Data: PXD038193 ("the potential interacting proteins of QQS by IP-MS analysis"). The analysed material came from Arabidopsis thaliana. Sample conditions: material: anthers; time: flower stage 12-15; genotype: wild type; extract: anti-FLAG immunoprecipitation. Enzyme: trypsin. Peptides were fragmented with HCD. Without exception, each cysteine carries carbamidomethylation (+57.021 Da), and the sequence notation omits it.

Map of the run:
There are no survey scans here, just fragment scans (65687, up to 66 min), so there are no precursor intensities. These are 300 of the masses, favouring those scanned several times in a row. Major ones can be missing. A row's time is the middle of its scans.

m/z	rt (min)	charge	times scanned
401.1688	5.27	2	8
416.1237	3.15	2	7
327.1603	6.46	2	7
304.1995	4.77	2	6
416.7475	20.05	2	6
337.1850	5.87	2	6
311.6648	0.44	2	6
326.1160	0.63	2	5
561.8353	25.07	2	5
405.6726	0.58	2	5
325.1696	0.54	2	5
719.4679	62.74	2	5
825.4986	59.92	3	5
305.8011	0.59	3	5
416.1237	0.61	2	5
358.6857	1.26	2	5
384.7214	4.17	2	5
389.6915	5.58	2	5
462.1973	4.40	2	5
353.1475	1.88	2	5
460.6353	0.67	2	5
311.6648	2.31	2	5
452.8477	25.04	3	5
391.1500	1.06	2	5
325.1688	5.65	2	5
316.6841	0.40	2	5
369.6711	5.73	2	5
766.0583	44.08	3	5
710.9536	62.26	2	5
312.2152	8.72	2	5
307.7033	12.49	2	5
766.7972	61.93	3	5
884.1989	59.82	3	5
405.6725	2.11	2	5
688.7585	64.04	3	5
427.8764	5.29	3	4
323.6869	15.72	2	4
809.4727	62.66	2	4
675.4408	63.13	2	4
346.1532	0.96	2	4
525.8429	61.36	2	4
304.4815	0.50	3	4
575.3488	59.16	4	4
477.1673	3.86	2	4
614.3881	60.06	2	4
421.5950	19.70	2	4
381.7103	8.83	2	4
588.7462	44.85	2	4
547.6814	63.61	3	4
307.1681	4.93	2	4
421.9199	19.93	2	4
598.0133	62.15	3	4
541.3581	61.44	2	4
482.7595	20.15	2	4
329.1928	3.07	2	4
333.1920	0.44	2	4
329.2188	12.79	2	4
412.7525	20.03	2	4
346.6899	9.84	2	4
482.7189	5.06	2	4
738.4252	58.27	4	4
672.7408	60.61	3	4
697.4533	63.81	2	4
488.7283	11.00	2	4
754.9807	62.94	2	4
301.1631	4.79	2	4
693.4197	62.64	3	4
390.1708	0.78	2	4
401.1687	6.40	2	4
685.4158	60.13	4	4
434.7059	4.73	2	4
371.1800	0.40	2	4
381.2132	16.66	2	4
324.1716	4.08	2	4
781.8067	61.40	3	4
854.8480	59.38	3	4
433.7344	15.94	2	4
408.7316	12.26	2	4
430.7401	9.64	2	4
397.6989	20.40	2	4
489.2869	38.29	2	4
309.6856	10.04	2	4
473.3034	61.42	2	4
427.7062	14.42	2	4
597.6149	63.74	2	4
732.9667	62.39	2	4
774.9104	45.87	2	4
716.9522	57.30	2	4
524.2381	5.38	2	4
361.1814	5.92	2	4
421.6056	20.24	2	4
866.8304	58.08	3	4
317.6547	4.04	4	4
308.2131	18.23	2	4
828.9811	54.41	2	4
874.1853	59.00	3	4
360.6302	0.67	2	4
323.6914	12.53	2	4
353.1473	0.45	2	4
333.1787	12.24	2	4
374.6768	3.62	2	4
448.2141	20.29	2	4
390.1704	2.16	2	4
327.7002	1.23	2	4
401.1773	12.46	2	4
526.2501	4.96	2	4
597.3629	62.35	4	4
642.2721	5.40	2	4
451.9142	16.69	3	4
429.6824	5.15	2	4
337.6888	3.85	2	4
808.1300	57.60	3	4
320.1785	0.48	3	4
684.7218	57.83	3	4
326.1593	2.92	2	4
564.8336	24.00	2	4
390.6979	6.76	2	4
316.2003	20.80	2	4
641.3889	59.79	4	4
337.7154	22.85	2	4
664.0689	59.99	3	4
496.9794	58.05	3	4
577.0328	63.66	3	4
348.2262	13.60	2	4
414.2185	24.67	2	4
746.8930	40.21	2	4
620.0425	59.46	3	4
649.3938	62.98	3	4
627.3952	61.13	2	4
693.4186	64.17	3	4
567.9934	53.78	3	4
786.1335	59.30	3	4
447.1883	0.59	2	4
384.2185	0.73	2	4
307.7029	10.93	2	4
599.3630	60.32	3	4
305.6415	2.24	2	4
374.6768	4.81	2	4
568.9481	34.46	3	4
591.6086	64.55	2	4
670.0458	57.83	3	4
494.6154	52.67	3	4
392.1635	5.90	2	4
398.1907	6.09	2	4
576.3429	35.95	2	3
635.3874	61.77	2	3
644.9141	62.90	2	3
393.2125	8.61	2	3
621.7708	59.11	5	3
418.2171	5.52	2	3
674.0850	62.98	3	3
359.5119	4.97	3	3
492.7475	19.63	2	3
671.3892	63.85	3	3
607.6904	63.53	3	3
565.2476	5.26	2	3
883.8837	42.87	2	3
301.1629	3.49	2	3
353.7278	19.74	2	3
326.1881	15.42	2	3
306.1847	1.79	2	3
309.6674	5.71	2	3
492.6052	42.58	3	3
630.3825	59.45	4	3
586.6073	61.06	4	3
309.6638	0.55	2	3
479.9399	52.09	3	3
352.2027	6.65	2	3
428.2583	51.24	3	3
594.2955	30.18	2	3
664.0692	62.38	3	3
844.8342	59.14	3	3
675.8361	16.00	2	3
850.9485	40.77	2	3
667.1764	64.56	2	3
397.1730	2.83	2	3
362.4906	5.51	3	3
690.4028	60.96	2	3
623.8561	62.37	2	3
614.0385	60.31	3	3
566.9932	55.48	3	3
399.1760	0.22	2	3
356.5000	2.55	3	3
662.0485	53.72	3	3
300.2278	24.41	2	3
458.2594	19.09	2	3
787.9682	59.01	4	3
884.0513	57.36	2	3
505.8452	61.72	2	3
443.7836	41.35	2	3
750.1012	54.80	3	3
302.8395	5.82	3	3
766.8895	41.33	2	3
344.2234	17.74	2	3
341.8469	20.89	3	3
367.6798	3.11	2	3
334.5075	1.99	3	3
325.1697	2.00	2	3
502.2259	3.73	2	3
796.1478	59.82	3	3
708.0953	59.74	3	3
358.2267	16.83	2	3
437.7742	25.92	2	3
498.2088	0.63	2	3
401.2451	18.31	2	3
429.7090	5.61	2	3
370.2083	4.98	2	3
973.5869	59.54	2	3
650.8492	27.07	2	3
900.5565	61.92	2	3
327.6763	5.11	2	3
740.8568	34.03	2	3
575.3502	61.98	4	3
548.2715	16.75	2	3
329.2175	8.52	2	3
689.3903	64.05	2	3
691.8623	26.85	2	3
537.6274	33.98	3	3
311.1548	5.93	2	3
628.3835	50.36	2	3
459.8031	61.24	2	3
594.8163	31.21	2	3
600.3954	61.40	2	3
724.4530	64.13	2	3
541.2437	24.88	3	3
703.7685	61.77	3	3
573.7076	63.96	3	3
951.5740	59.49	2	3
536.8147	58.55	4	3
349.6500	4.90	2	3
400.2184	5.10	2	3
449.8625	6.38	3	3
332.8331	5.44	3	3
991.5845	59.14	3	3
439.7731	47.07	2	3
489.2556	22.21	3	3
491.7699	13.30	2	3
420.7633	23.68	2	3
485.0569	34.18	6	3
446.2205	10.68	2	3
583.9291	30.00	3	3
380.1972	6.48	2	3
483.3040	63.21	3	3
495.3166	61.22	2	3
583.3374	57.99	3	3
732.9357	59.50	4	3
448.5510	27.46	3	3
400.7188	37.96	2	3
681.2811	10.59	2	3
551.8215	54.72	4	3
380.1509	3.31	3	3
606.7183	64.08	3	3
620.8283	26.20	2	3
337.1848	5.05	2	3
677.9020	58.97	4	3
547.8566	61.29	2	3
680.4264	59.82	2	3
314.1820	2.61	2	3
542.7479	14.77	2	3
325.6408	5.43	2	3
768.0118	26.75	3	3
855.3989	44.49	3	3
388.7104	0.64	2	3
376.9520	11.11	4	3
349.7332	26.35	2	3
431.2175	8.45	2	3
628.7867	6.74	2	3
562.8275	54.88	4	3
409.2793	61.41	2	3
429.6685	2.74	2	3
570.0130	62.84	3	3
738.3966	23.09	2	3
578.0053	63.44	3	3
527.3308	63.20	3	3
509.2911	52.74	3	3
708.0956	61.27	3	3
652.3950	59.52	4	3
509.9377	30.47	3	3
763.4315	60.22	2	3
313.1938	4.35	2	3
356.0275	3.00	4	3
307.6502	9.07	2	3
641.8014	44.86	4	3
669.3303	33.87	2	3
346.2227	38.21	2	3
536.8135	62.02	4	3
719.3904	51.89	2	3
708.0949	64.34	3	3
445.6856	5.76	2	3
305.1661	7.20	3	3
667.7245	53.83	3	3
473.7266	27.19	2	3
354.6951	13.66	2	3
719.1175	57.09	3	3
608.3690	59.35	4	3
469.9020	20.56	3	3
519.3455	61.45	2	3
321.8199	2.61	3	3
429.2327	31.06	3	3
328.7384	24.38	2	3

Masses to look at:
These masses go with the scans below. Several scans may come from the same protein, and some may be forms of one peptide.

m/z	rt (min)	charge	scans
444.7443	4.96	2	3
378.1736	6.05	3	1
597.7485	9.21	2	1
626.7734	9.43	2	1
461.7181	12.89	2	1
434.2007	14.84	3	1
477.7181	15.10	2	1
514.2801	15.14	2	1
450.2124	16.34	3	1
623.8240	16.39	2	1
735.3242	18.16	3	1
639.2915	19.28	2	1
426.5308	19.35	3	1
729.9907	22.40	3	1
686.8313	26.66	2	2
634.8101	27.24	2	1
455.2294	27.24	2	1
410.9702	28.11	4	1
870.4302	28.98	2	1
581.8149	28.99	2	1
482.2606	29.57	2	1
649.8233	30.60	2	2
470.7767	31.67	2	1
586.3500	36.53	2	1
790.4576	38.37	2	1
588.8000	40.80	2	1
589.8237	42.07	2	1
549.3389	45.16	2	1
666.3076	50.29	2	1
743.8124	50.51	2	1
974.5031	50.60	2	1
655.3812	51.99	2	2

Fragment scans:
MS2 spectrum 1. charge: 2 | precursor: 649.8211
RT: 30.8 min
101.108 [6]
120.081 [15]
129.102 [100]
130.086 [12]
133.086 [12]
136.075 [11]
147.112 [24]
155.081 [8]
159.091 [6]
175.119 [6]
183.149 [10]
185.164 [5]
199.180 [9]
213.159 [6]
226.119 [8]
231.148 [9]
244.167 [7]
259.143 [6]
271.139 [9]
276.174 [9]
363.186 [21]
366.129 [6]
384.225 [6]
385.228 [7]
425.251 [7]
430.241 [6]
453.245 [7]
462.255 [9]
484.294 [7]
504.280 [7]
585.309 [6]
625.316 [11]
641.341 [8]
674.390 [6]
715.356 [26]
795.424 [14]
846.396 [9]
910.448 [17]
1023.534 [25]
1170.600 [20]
Peak annotations:
| m/z | ion |
|---|---|
| 175.119 | y1 +R |
| 430.241 | y4 +PGT |
| 715.356 | y7 +PGM |
| 846.396 | y8 +M |
| 155.081 | b2 +PG |
| 226.119 | b3 +A |
| 453.245 | b6 +GGL |
| 259.143 | y2-NH3 |
| 425.251 | a6 |
Candidate sequences:
- PGAGGLMPGMPGTR - 0.90

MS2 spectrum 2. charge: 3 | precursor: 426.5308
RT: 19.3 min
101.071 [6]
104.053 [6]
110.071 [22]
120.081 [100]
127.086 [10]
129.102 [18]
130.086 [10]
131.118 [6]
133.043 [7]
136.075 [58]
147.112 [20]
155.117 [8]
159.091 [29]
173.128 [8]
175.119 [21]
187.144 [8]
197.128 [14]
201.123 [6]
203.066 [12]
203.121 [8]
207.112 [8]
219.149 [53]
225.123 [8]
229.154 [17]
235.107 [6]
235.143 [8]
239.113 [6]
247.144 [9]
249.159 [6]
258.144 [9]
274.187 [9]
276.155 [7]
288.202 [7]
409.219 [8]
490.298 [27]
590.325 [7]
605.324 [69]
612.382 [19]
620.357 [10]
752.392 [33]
Peak annotations:
| m/z | ion |
|---|---|
| 147.112 | y1 +K |
| 276.155 | y2 +E |
| 239.113 | b2 +HT |
| 409.219 | b4 +LG |
| 129.102 | y1-H2O |
| 130.086 | y1-NH3 |
| 258.144 | y2-H2O |
| 110.071 | H immonium |
| 136.075 | Y immonium |
| 159.091 | W immonium |
Candidate sequences:
- HTLGYWEDEK - 0.90

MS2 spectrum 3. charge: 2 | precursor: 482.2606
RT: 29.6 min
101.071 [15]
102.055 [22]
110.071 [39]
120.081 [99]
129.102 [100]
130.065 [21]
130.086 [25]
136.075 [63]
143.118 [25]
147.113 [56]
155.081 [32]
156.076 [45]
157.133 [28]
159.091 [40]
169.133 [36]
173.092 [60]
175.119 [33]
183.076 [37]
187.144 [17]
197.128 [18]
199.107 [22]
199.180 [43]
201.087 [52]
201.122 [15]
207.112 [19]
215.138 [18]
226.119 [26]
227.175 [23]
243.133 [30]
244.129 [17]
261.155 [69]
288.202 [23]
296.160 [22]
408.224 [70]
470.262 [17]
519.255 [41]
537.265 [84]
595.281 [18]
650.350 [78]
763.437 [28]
Peak annotations:
| m/z | ion |
|---|---|
| 147.113 | y1 +K |
| 261.155 | y2 +N |
| 408.224 | y3 +F |
| 537.265 | y4 +E |
| 650.350 | y5 +L |
| 763.437 | y6 +L |
| 201.087 | b2 +EA |
| 129.102 | y1-H2O |
| 130.086 | y1-NH3 |
| 244.129 | y2-NH3 |
| 519.255 | y4-H2O |
| 183.076 | b2-H2O |
| 296.160 | b3-H2O |
| 102.055 | a1 |
| 173.092 | a2 |
| 199.180 | int(LL-CO) |
| 215.138 | int(LE-CO) |
| 227.175 | int(LL) |
| 243.133 | int(LE) |
| 120.081 | F immonium |
Candidate sequences:
- EALLEFNK - 0.99

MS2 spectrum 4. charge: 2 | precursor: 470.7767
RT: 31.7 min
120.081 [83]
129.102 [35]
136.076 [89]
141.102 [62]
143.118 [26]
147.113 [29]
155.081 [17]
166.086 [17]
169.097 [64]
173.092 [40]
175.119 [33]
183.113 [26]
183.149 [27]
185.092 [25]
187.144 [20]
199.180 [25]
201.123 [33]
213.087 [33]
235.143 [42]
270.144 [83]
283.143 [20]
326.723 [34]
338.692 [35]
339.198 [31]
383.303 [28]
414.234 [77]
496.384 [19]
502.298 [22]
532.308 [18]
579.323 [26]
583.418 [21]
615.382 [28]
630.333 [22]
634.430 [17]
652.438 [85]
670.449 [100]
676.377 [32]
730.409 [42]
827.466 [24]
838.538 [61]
Peak annotations:
| m/z | ion |
|---|---|
| 175.119 | y1 +R |
| 502.298 | y4 +EVV |
| 615.382 | y5 +I |
| 730.409 | y6 +D |
| 827.466 | y7 +P |
| 414.234 | y7++ |
| 183.149 | a2 |
Candidate sequences:
- LPDIEVVR - 0.99

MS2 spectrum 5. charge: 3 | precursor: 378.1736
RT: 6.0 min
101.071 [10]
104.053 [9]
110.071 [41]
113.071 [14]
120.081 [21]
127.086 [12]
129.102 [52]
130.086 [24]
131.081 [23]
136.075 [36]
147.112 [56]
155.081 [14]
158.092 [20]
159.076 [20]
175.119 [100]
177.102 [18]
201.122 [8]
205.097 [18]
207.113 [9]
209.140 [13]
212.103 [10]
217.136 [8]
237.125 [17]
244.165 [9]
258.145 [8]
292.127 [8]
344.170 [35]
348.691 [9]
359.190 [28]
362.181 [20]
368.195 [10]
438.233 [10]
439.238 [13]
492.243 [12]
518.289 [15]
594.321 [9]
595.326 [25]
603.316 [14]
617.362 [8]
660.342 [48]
Peak annotations:
| m/z | ion |
|---|---|
| 147.112 | y1 +K |
| 129.102 | y1-H2O |
| 130.086 | y1-NH3 |
| 177.102 | y3-H2O++ |
| 101.071 | a1 |
| 110.071 | H immonium |
Candidate sequences:
- QSALCDSHSK - 0.60

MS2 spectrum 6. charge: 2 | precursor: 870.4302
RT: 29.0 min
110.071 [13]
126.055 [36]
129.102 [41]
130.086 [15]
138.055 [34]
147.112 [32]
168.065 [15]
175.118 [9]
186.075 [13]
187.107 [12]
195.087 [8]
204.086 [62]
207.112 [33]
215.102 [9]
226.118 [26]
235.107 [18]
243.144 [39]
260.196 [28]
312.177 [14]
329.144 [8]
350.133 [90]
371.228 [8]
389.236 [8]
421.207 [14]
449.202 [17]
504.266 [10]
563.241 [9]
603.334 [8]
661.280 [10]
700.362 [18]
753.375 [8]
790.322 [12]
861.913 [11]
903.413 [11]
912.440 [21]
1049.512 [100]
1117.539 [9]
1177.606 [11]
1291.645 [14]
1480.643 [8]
Peak annotations:
| m/z | ion |
|---|---|
| 147.112 | y1 +K |
| 260.196 | y2 +I |
| 389.236 | y3 +E |
| 504.266 | y4 +D |
| 603.334 | y5 +V |
| 1049.512 | y9 |
| 1177.606 | y10 +K |
| 1291.645 | y11 +N |
| 753.375 | y13++ +DV |
| 235.107 | b2 +SF |
| 350.133 | b3 +D |
| 449.202 | b4 +V |
| 563.241 | b5 +N |
| 1480.643 | b13 |
| 129.102 | y1-H2O |
| 130.086 | y1-NH3 |
| 371.228 | y3-H2O |
| 207.112 | a2 |
| 421.207 | a4 |
| 861.913 | precursor-NH3++ |
| 187.107 | int(DV-CO) |
| 215.102 | int(DV) |
| 243.144 | int(NK) |
| 329.144 | int(DVN) |
| 661.280 | int(PGYEVD) |
Candidate sequences:
- SFDVNKPGYEVDEIK - 0.99

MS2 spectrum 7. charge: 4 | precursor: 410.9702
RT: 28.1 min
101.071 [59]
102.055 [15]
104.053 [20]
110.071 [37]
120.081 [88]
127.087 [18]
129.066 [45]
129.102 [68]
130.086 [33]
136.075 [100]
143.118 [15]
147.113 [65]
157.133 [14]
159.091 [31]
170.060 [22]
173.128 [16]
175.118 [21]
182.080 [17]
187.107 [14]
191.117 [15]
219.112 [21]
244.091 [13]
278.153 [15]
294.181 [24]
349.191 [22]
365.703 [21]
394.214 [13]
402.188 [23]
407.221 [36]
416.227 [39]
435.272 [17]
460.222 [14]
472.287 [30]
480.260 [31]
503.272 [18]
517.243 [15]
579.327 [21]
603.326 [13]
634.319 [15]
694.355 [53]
Peak annotations:
| m/z | ion |
|---|---|
| 147.113 | y1 +K |
| 278.153 | y2 +M |
| 349.191 | y3 +A |
| 480.260 | b5 |
| 365.703 | b7++ +LH |
| 416.227 | b8++ +T |
| 129.102 | y1-H2O |
| 130.086 | y1-NH3 |
| 460.222 | y4-NH3 |
| 517.243 | y5-NH3 |
| 407.221 | b8-H2O++ |
| 435.272 | int(HALL) |
| 101.071 | Q immonium |
| 104.053 | M immonium |
| 110.071 | H immonium |
| 136.075 | Y immonium |
Candidate sequences:
- TGHALLHTLYGQAMK - 0.90

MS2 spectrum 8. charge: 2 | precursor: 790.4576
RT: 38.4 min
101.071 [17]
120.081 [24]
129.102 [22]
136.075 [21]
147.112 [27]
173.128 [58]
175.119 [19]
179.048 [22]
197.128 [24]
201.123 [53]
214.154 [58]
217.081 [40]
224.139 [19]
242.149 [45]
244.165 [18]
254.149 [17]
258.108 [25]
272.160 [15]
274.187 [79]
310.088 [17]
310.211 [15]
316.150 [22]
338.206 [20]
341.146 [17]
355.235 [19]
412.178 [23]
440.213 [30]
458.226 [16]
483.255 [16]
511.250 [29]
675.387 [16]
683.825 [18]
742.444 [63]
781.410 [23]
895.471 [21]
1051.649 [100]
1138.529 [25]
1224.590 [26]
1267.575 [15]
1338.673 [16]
Peak annotations:
| m/z | ion |
|---|---|
| 147.112 | y1 +K |
| 742.444 | y7 |
| 1051.649 | y10 +PIV |
| 201.123 | b2 +TV |
| 272.160 | b3 +A |
| 458.226 | b5 +DA |
| 129.102 | y1-H2O |
| 254.149 | b3-H2O |
| 440.213 | b5-H2O |
| 511.250 | b6-H2O |
| 173.128 | a2 |
| 244.165 | a3 |
| 258.108 | int(ADA) |
| 310.211 | int(PIV) |
| 483.255 | int(PVSAQ) |
| 101.071 | Q immonium |
Candidate sequences:
- TVADAAPIVPVSAQLK - 0.90

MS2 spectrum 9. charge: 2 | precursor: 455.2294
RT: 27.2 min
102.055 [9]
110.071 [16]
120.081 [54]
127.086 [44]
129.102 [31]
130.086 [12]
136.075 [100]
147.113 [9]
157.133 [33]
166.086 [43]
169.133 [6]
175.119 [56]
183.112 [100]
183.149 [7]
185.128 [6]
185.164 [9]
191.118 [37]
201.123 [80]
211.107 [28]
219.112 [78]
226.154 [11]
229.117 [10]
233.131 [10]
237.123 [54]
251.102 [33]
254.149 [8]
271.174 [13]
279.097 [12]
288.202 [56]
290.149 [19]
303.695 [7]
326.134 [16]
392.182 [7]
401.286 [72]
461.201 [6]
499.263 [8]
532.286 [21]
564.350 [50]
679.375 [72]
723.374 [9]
Peak annotations: no ion series assigned
Candidate sequences: none found

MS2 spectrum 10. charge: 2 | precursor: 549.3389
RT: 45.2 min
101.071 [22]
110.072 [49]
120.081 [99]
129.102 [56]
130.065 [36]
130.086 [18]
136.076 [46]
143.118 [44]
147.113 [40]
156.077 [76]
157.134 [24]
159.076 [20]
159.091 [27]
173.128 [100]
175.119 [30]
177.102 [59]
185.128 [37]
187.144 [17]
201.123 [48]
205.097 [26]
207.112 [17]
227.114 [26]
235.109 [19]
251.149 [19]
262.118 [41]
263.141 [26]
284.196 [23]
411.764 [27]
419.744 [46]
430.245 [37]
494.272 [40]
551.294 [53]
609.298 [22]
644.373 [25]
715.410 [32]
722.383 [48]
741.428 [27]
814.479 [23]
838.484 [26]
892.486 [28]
Peak annotations:
| m/z | ion |
|---|---|
| 175.119 | y1 +R |
| 644.373 | y6 |
| 715.410 | y7 +A |
| 814.479 | y8 +V |
| 185.128 | b2 +AL |
| 284.196 | b3 +V |
| 157.134 | a2 |
Candidate sequences:
- ALVVAAVLEGR - 0.85

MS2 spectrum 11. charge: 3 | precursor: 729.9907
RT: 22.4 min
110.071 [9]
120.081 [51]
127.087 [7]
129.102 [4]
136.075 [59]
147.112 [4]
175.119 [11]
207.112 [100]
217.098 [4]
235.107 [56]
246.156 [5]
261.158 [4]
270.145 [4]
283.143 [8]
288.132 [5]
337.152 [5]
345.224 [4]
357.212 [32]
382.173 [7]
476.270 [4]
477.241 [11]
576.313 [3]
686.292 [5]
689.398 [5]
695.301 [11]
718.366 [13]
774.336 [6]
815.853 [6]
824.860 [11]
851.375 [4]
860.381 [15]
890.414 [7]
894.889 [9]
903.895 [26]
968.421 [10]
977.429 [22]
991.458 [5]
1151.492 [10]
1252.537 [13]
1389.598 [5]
Peak annotations:
| m/z | ion |
|---|---|
| 175.119 | y1 +R |
| 246.156 | y2 +A |
| 345.224 | y3 +V |
| 718.366 | y7 |
| 890.414 | y9 +GD |
| 991.458 | y10 +T |
| 1151.492 | y11 +C |
| 1252.537 | y12 +T |
| 1389.598 | y13 +H |
| 695.301 | y13++ |
| 774.336 | y15++ +SA |
| 824.860 | y16++ +T |
| 860.381 | y17++ +A |
| 903.895 | y18++ +S |
| 977.429 | y19++ +F |
| 235.107 | b2 +AY |
| 382.173 | b3 +F |
| 686.292 | y13-H2O++ |
| 815.853 | y16-H2O++ |
| 851.375 | y17-H2O++ |
| 894.889 | y18-H2O++ |
| 968.421 | y19-H2O++ |
| 217.098 | b2-H2O |
| 207.112 | a2 |
| 110.071 | H immonium |
| 120.081 | F immonium |
| 136.075 | Y immonium |
Candidate sequences:
- AYFSATSAHTCTGDGNAMVAR - 0.99

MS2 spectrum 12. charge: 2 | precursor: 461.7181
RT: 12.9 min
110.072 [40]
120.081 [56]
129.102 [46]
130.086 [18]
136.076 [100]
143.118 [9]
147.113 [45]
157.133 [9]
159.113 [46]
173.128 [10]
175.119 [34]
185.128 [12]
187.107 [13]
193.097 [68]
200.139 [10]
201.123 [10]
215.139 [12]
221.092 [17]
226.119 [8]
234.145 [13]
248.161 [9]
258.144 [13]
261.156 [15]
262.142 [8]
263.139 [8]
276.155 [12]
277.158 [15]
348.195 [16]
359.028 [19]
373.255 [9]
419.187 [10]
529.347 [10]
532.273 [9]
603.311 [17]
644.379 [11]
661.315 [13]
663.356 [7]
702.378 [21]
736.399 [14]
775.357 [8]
Peak annotations:
| m/z | ion |
|---|---|
| 175.119 | y1 +R |
| 419.187 | y3 +ED |
| 532.273 | y4 +L |
| 661.315 | y5 +E |
| 775.357 | y6 +N |
| 120.081 | F immonium |
Candidate sequences:
- FNELEDR - 0.99

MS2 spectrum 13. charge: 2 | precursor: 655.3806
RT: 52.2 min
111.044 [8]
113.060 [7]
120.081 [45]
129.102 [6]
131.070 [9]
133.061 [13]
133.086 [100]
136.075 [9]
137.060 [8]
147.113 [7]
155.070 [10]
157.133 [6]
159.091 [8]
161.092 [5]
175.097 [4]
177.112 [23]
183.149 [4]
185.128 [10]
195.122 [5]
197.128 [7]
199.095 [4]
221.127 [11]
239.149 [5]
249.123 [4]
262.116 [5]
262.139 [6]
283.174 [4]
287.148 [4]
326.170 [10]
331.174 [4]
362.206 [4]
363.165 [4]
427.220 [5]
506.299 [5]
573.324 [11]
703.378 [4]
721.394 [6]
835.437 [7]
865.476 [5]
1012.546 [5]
Peak annotations:
| m/z | ion |
|---|---|
| 147.113 | y1 +K |
| 362.206 | y3 +SQ |
| 865.476 | y8 |
| 1012.546 | y9 +F |
| 185.128 | b2 +LA |
| 129.102 | y1-H2O |
| 157.133 | a2 |
| 363.165 | int(FSQ) |
| 120.081 | F immonium |
Candidate sequences:
- LAIFTALAFSQK - 0.90

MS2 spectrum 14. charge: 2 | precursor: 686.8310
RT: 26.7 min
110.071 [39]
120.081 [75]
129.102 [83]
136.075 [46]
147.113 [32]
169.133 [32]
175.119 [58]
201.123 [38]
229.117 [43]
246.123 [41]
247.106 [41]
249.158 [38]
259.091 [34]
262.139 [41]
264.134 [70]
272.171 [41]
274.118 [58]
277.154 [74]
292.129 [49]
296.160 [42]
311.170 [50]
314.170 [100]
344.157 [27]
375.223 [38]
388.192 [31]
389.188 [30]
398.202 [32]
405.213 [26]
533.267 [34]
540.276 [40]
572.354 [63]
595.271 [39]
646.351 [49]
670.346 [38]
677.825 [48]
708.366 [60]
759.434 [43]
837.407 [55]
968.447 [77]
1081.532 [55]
Peak annotations:
| m/z | ion |
|---|---|
| 175.119 | y1 +R |
| 272.171 | y2 +P |
| 708.366 | y6 |
| 837.407 | y7 +E |
| 968.447 | y8 +M |
| 1081.532 | y9 +I |
| 292.129 | b2 +QY |
| 405.213 | b3 +I |
| 274.118 | b2-H2O |
| 264.134 | a2 |
| 677.825 | precursor-H2O++ |
| 136.075 | Y immonium |
Candidate sequences:
- QYIMETTAYPR - 0.99

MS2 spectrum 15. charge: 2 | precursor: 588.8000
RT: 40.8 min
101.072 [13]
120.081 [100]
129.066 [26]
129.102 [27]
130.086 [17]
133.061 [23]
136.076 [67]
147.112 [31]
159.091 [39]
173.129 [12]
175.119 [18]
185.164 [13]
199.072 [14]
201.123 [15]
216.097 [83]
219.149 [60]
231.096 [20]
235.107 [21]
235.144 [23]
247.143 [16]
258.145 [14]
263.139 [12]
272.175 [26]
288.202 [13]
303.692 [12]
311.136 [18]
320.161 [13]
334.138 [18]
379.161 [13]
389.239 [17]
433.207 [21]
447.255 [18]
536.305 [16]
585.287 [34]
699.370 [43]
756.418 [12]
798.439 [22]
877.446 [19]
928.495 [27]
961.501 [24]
Peak annotations:
| m/z | ion |
|---|---|
| 147.112 | y1 +K |
| 389.239 | y3 +LE |
| 536.305 | y4 +F |
| 699.370 | y5 +Y |
| 798.439 | y6 +V |
| 961.501 | y7 +Y |
| 216.097 | b2 +TN |
| 379.161 | b3 +Y |
| 129.102 | y1-H2O |
| 130.086 | y1-NH3 |
| 258.145 | y2-H2O |
| 199.072 | b2-NH3 |
| 235.144 | int(YV-CO) |
| 263.139 | int(YV) |
| 311.136 | int(YF) |
| 120.081 | F immonium |
| 136.076 | Y immonium |
Candidate sequences:
- TNYVYFLEK - 0.99

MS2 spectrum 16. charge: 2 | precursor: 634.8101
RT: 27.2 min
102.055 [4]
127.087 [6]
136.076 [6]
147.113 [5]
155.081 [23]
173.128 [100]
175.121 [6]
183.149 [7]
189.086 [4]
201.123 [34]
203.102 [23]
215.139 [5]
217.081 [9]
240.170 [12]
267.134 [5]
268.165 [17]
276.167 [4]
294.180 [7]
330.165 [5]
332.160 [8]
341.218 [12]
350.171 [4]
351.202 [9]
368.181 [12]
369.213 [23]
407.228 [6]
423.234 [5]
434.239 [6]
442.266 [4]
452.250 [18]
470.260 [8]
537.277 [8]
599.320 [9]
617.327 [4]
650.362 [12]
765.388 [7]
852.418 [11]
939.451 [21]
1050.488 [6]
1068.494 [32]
Peak annotations:
| m/z | ion |
|---|---|
| 175.121 | y1 +R |
| 276.167 | y2 +T |
| 423.234 | y3 +F |
| 537.277 | y4 +N |
| 650.362 | y5 +L |
| 765.388 | y6 +D |
| 852.418 | y7 +S |
| 939.451 | y8 +S |
| 1068.494 | y9 +E |
| 201.123 | b2 +SI |
| 330.165 | b3 +E |
| 1050.488 | y9-H2O |
| 173.128 | a2 |
| 189.086 | int(ES-CO) |
| 217.081 | int(ES) |
| 102.055 | E immonium |
Candidate sequences:
- SIESSDLNFTR - 0.99

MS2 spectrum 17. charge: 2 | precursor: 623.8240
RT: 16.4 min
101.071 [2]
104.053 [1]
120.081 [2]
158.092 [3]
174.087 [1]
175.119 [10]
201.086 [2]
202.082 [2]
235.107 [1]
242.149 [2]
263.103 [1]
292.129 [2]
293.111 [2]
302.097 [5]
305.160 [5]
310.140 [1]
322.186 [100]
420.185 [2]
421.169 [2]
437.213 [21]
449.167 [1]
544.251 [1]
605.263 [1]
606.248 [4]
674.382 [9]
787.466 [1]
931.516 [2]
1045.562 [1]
Peak annotations:
| m/z | ion |
|---|---|
| 175.119 | y1 +R |
| 674.382 | y6 |
| 787.466 | y7 +L |
| 931.516 | y9 +GS |
| 1045.562 | y10 +N |
| 202.082 | b2 +NS |
| 158.092 | y1-NH3 |
| 174.087 | a2 |
Candidate sequences:
- NSNGSLPTSTIR - 0.90

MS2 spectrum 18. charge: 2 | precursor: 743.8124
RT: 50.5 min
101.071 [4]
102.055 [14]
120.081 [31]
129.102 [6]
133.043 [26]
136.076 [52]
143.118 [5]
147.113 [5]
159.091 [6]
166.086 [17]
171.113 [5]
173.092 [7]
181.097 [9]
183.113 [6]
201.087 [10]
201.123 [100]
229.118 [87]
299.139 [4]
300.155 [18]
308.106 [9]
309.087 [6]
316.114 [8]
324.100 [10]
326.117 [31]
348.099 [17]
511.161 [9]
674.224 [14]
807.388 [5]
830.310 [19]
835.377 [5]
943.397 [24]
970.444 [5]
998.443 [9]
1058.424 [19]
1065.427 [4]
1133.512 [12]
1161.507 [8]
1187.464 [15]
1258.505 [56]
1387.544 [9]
Peak annotations: no ion series assigned
Candidate sequences: no reliable match

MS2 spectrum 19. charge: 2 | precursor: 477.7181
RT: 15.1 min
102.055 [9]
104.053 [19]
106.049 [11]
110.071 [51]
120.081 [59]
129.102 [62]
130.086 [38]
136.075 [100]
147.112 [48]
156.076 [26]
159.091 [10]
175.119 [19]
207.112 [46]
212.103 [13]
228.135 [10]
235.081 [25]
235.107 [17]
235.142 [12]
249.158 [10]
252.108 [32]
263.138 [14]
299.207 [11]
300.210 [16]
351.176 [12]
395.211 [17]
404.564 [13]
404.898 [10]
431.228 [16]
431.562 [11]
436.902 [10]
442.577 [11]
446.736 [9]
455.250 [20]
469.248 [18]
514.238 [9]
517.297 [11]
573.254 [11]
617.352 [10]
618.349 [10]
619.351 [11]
Peak annotations: no ion series assigned
Candidate sequences: none found

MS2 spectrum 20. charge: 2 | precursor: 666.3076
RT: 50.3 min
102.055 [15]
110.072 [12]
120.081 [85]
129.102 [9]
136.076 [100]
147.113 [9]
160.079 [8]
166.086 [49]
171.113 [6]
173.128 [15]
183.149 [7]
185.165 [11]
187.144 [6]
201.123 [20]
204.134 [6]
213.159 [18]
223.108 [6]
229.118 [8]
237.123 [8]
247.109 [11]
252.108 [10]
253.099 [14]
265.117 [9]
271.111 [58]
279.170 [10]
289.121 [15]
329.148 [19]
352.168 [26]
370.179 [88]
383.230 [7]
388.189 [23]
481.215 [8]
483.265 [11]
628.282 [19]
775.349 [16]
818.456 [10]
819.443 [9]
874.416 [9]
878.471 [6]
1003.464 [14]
Peak annotations:
| m/z | ion |
|---|---|
| 166.086 | y1 +F |
| 329.148 | y2 +Y |
| 252.108 | b2 +HN |
| 481.215 | b4 +TQ |
| 628.282 | b5 +F |
| 775.349 | b6 +F |
| 874.416 | b7 +V |
| 1003.464 | b8 +E |
| 201.123 | int(VE-CO) |
| 229.118 | int(VE) |
| 102.055 | E immonium |
| 110.072 | H immonium |
| 120.081 | F immonium |
| 136.076 | Y immonium |
Candidate sequences:
- HNTQFFVEYF - 0.99

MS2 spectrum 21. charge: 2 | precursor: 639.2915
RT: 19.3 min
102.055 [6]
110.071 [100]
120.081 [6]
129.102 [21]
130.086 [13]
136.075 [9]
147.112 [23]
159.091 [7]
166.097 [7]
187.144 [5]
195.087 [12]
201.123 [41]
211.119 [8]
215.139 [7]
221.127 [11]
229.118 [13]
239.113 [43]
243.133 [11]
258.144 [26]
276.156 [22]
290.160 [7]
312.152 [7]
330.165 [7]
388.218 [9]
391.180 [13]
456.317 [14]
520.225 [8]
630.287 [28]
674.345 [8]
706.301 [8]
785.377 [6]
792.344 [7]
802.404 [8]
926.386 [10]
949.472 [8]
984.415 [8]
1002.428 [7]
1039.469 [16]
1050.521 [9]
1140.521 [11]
Same neutral mass as scan 2, at another charge and at about the same time. The peaks in common include scan 2's b2, y1 and y2.
Peak annotations:
| m/z | ion |
|---|---|
| 147.112 | y1 +K |
| 276.156 | y2 +E |
| 391.180 | y3 +D |
| 520.225 | y4 +E |
| 706.301 | y5 +W |
| 926.386 | y7 +GY |
| 1039.469 | y8 +L |
| 1140.521 | y9 +T |
| 239.113 | b2 +HT |
| 1002.428 | b8 |
| 129.102 | y1-H2O |
| 130.086 | y1-NH3 |
| 258.144 | y2-H2O |
| 984.415 | b8-H2O |
| 211.119 | a2 |
| 630.287 | precursor-H2O++ |
| 187.144 | int(TL-CO) |
| 215.139 | int(TL) |
| 102.055 | E immonium |
| 110.071 | H immonium |
| 136.075 | Y immonium |
| 159.091 | W immonium |
Candidate sequences:
- HTLGYWEDEK - 0.99
Probable co-eluting peptide: DITFQNTAGPSK, charge 2, m/z 639.82; its peaks: b2 229.118, b3 330.165, y4 388.218, y7 674.345, y8 802.404, y9 949.472, y10 1050.521

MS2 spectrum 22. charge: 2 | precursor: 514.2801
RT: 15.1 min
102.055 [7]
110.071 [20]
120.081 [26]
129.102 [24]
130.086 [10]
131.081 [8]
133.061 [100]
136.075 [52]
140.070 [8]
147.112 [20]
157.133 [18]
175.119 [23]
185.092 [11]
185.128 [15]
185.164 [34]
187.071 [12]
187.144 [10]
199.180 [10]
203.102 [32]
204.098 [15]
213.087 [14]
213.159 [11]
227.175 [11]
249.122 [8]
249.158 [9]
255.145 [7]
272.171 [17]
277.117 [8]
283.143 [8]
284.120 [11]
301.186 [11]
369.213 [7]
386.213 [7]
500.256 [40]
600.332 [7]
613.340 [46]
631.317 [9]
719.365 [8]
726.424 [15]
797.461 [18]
Peak annotations:
| m/z | ion |
|---|---|
| 175.119 | y1 +R |
| 272.171 | y2 +P |
| 386.213 | y3 +N |
| 500.256 | y4 +N |
| 613.340 | y5 +L |
| 726.424 | y6 +L |
| 797.461 | y7 +A |
| 255.145 | y2-NH3 |
| 213.087 | b2-H2O |
| 284.120 | b3-H2O |
| 102.055 | a1 |
| 203.102 | a2 |
Candidate sequences:
- ETALLNNPR - 0.99

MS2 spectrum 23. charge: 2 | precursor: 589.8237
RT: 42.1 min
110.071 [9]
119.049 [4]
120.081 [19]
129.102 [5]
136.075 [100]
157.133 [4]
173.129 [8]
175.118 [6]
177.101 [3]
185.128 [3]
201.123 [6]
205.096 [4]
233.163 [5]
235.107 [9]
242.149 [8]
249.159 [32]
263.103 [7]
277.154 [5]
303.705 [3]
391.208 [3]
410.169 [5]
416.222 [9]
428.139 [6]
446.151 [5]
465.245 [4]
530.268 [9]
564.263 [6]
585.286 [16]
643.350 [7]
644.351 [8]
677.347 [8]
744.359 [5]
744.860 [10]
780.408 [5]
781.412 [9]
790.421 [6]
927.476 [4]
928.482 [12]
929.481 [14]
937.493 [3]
Peak annotations:
| m/z | ion |
|---|---|
| 564.263 | y5 |
| 677.347 | y6 +L |
| 790.421 | y7 +L |
| 937.493 | y8 +F |
| 242.149 | b3 +GAL |
| 129.102 | y1-H2O |
| 120.081 | F immonium |
Candidate sequences:
- GALFLLSTNDK - 0.85

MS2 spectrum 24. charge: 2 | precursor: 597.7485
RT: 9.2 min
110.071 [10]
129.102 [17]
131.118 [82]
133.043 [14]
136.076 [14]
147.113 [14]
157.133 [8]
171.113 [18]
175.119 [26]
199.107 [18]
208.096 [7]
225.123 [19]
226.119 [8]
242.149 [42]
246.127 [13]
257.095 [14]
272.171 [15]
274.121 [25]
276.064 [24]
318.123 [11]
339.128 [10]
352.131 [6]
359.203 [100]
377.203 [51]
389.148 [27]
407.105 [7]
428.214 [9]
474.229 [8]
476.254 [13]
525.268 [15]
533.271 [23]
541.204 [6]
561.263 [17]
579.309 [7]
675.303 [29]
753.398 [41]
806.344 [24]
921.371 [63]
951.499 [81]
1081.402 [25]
Peak annotations:
| m/z | ion |
|---|---|
| 175.119 | y1 +R |
| 359.203 | y3 +PS |
| 474.229 | y4 +D |
| 561.263 | y5 +S |
| 675.303 | y6 +N |
| 806.344 | y7 +M |
| 921.371 | y8 +D |
| 1081.402 | y9 +C |
| 541.204 | y9++ |
| 274.121 | b2 +IC |
| 389.148 | b3 +D |
| 246.127 | a2 |
| 407.105 | int(CDM) |
| 133.043 | C(cam) immonium |
Candidate sequences:
- ICDMNSDPSR - 0.99

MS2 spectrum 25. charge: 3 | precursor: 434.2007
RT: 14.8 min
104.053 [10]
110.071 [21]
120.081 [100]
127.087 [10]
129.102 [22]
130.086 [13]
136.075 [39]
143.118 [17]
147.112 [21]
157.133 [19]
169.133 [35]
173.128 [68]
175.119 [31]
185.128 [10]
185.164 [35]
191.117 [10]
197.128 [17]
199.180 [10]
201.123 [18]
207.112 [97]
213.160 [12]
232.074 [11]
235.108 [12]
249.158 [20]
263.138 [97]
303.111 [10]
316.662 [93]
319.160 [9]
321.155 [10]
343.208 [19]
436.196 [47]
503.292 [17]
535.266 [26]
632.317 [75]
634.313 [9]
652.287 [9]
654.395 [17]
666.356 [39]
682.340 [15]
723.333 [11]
Peak annotations:
| m/z | ion |
|---|---|
| 175.119 | y1 +R |
| 343.208 | y3 +PA |
| 104.053 | M immonium |
| 110.071 | H immonium |
| 120.081 | F immonium |
Candidate sequences:
- FEHHEMFPAR - 0.60

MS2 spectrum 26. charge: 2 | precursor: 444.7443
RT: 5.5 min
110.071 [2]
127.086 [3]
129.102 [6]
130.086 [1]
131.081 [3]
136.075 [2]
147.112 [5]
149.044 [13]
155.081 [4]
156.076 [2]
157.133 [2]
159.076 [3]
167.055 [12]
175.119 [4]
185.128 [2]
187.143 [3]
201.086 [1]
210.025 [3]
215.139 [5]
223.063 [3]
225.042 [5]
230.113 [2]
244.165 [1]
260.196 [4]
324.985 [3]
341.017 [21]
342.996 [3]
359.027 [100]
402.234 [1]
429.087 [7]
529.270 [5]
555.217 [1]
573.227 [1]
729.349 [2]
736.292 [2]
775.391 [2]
Peak annotations:
| m/z | ion |
|---|---|
| 147.112 | y1 +K |
| 775.391 | y7 |
| 215.139 | b2 +IT |
| 129.102 | y1-H2O |
| 130.086 | y1-NH3 |
| 529.270 | y5-NH3 |
| 187.143 | a2 |
Candidate sequences:
- ITQEQAAK - 0.90

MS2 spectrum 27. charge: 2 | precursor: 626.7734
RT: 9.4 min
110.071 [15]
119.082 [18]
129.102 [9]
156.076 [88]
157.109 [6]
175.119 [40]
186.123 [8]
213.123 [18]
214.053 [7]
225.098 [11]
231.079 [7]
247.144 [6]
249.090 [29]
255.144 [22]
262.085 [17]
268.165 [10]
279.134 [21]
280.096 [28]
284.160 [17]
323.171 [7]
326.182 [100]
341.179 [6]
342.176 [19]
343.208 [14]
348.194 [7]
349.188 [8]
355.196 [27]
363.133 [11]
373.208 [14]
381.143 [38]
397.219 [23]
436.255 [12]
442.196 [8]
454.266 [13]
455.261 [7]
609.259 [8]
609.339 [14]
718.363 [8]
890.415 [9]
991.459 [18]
Against scan 11, the neutral mass is about 935.42 Da lighter. The peaks in common include scan 11's y1, y7, y9 and y10.
Peak annotations:
| m/z | ion |
|---|---|
| 175.119 | y1 +R |
| 718.363 | y7 |
| 890.415 | y9 +GD |
| 991.459 | y10 +T |
| 262.085 | b2 +TC |
| 363.133 | b3 +T |
| 157.109 | y1-H2O |
Candidate sequences:
- TCTGDGNAMVAR - 0.75

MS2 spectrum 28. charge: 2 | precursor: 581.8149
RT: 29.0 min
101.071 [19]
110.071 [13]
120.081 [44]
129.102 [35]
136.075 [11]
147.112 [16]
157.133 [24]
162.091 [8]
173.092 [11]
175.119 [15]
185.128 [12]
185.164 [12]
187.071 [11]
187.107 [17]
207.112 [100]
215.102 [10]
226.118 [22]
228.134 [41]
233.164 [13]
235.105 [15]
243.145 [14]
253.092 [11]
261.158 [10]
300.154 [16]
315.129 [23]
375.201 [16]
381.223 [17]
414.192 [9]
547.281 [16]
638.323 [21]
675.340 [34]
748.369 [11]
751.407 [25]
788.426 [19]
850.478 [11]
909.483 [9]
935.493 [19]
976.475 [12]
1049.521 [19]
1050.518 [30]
Peak annotations:
| m/z | ion |
|---|---|
| 175.119 | y1 +R |
| 547.281 | y5 |
| 675.340 | y6 +Q |
| 788.426 | y7 +I |
| 935.493 | y8 +F |
| 228.134 | b2 +IN |
| 375.201 | b3 +F |
| 101.071 | Q immonium |
| 120.081 | F immonium |
Candidate sequences:
- INFIQSDAVR - 0.99

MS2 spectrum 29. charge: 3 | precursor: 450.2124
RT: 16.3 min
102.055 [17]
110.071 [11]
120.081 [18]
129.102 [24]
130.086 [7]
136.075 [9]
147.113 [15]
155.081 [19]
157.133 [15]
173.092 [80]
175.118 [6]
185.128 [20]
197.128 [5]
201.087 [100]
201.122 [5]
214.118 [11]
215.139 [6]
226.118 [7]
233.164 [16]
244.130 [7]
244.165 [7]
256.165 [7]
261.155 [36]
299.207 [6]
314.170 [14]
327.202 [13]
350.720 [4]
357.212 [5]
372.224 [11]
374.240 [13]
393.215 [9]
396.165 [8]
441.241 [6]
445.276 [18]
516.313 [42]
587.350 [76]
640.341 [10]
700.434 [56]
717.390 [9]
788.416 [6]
Peak annotations:
| m/z | ion |
|---|---|
| 147.113 | y1 +K |
| 244.165 | y2 +P |
| 129.102 | y1-H2O |
| 130.086 | y1-NH3 |
| 102.055 | E immonium |
| 110.071 | H immonium |
| 136.075 | Y immonium |
Candidate sequences:
- HTYSVIDCEPK - 0.60
Probable co-eluting peptide: AEIAAALNK, charge 2, m/z 450.76; its peaks: b2 201.087, y2 261.155, b3 314.170, y3 374.240, y4 445.276, y5 516.313, y6 587.350, y7 700.434

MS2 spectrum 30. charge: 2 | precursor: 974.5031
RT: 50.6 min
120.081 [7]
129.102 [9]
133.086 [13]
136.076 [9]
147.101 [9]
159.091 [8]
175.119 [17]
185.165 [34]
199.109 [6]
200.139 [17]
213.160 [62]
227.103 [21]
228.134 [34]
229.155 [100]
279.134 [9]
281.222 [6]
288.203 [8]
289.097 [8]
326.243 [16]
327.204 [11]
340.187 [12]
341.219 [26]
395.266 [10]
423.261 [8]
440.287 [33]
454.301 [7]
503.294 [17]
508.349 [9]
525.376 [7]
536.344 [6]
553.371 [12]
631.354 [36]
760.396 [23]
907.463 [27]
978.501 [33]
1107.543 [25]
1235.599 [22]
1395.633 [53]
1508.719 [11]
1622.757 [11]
Peak annotations:
| m/z | ion |
|---|---|
| 175.119 | y1 +R |
| 288.203 | y2 +L |
| 503.294 | y4 +SQ |
| 631.354 | y6 +GA |
| 760.396 | y7 +E |
| 907.463 | y8 +F |
| 978.501 | y9 +A |
| 1107.543 | y10 +E |
| 1235.599 | y11 +Q |
| 1395.633 | y12 +C |
| 1508.719 | y13 +I |
| 1622.757 | y14 +N |
| 213.160 | b2 +VL |
| 326.243 | b3 +L |
| 440.287 | b4 +N |
| 553.371 | b5 +I |
| 423.261 | b4-NH3 |
| 536.344 | b5-NH3 |
| 185.165 | a2 |
| 525.376 | a5 |
| 200.139 | int(LN-CO) |
| 228.134 | int(LN) |
| 289.097 | int(CQ) |
| 341.219 | int(LLN) |
| 454.301 | int(LLNI) |
| 120.081 | F immonium |
Candidate sequences:
- VLLNICQEAFEGASQLR - 0.99

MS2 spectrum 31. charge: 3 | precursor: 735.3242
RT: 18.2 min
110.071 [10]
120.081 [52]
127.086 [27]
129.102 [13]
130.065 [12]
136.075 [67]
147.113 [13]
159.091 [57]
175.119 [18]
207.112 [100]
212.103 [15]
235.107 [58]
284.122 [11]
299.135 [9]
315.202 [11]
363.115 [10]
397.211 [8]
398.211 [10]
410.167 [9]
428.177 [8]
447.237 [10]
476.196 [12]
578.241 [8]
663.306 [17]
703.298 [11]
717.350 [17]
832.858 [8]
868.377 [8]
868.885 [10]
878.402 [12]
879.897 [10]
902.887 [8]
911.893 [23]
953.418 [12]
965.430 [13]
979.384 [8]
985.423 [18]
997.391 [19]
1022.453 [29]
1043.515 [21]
Compared with scan 11, this peptide measures about 16.00 Da heavier. Recurring here: scan 11's b2 and y1. Moved by the same mass, divided by the ion's charge: that scan's y13++ to 703.298, y16++ to 832.858, y17++ to 868.377, y18++ to 911.893, y19++ to 985.423.
Peak annotations:
| m/z | ion |
|---|---|
| 175.119 | y1 +R |
| 703.298 | y13++ |
| 832.858 | y16++ +TSA |
| 868.377 | y17++ +A |
| 911.893 | y18++ +S |
| 985.423 | y19++ +F |
| 235.107 | b2 +AY |
| 879.897 | y18-CH4SO++ |
| 902.887 | y18-H2O++ |
| 207.112 | a2 |
| 110.071 | H immonium |
| 120.081 | F immonium |
| 136.075 | Y immonium |
| 868.885 | y17++ isotope |
Candidate sequences:
- AYFSATSAHTCTGDGNAM(+15.99)VAR - 0.90

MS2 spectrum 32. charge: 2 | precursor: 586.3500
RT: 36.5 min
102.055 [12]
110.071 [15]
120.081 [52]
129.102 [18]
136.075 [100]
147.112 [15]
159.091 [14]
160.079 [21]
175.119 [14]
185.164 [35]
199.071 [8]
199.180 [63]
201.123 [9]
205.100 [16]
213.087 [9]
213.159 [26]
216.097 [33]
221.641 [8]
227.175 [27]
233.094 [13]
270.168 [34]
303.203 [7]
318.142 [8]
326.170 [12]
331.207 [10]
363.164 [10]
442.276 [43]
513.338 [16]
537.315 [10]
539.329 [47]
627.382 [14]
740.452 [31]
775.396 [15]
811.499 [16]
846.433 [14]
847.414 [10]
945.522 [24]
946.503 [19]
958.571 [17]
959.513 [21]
Peak annotations:
| m/z | ion |
|---|---|
| 147.112 | y1 +K |
| 945.522 | y9 |
| 227.175 | b2 +II |
| 129.102 | y1-H2O |
| 199.180 | a2 |
| 102.055 | E immonium |
Candidate sequences:
- IIAEDLGVITK - 0.60
Probable co-eluting peptide: VILASLEDGVR, charge 2, m/z 586.34; its peaks: y1 175.119, b2 213.159, y3 331.207, y7 775.396, y8 846.433, y9 959.513

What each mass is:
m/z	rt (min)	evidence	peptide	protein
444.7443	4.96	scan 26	ITQEQAAK	DAPF
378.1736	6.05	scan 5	QSALCDSHSK (uncertain)	PP2AB1, if the peptide is right
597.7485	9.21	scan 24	ICDMNSDPSR	PP2AB1
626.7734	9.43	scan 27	TCTGDGNAMVAR (uncertain)	SDH1-1 (or a close relative), if the peptide is right
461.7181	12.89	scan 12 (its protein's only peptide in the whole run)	FNELEDR	ATG6 (rests on one peptide)
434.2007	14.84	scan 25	FEHHEMFPAR (uncertain)	DAPF, if the peptide is right
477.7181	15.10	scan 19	unknown	-
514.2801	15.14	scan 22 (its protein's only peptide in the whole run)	ETALLNNPR	Amine oxidase domain-containing protein (A0A654FBA2) (rests on one peptide)
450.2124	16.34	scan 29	HTYSVIDCEPK (uncertain)	ARM repeat superfamily protein (A0A1P8BB34), if the peptide is right
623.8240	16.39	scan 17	NSNGSLPTSTIR	SDH1-1
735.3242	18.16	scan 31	AYFSATSAHTCTGDGNAM(+15.99)VAR	SDH1-1 (or a close relative)
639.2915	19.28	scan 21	HTLGYWEDEK	SDH1-1
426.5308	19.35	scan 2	HTLGYWEDEK	SDH1-1
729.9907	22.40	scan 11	AYFSATSAHTCTGDGNAMVAR	SDH1-1 (or a close relative)
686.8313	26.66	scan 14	QYIMETTAYPR	TSM1
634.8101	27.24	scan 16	SIESSDLNFTR	ARM repeat superfamily protein (A0A1P8BB34)
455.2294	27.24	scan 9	unknown	-
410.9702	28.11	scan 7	TGHALLHTLYGQAMK	SDH1-1 (or a close relative)
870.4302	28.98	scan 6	SFDVNKPGYEVDEIK	protein-synthesizing GTPase (A0A384KBB6)
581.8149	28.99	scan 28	INFIQSDAVR	TSM1
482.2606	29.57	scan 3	EALLEFNK	TSM1
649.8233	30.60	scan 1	PGAGGLMPGMPGTR	EIF(ISO)4G1
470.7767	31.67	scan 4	LPDIEVVR	ARM repeat superfamily protein (A0A1P8BB34)
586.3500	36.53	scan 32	IIAEDLGVITK (uncertain)	DPE1, if the peptide is right
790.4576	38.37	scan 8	TVADAAPIVPVSAQLK	protein-synthesizing GTPase (A0A384KBB6)
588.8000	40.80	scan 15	TNYVYFLEK	TSM1
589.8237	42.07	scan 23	GALFLLSTNDK	PP2AB1 (or a close relative)
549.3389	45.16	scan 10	ALVVAAVLEGR	DAPF
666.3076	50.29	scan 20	HNTQFFVEYF	SDH1-1 (or a close relative)
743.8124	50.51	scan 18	unknown	-
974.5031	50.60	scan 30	VLLNICQEAFEGASQLR	EIF(ISO)4G1
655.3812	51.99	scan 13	LAIFTALAFSQK	ARM repeat superfamily protein (A0A1P8BB34)

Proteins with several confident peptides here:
- Scans 1 and 30: 2 peptides of Eukaryotic translation initiation factor isoform 4G-1 (EIF(ISO)4G1, Q93ZT6). These scans cover residues 299-315 and 497-510 of its 780 residues.
- Scans 2, 7, 11, 17, 20, 21 and 31: 5 peptides of Succinate dehydrogenase [ubiquinone] flavoprotein subunit 1, mitochondrial (SDH1-1, O82663). These scans cover residues 184-208, 251-271, 491-502 and 598-607 of its 634 residues. 3 of the peptides could also come from a close relative. Scan 27 may belong here too.
- Scans 3, 14, 15 and 28: 4 peptides of Tapetum-specific methyltransferase 1 (TSM1, Q9C9W4). These scans cover residues 18-28, 122-131, 154-162 and 200-207 of its 233 residues.
- Scans 4, 13 and 16: 3 peptides of ARM repeat superfamily protein (At5g36230, A0A1P8BB34). These scans cover residues 64-74, 159-170 and 299-306 of its 424 residues. Scan 29 may belong here too.
- Scans 6 and 8: 2 peptides of protein-synthesizing GTPase (At1g04170, A0A384KBB6). These scans cover residues 207-222 and 254-268 of its 465 residues.
- Scans 10 and 26: 2 peptides of Diaminopimelate epimerase, chloroplastic (DAPF, Q9LFG2). These scans cover residues 103-110 and 311-321 of its 362 residues. Scan 25 may belong here too.
- Scans 23 and 24: 2 peptides of Serine/threonine protein phosphatase 2A 55 kDa regulatory subunit B alpha isoform (PP2AB1, Q38821). These scans cover residues 128-138 and 153-162 of its 513 residues. 1 of the peptides could also come from a close relative. Scan 5 may belong here too.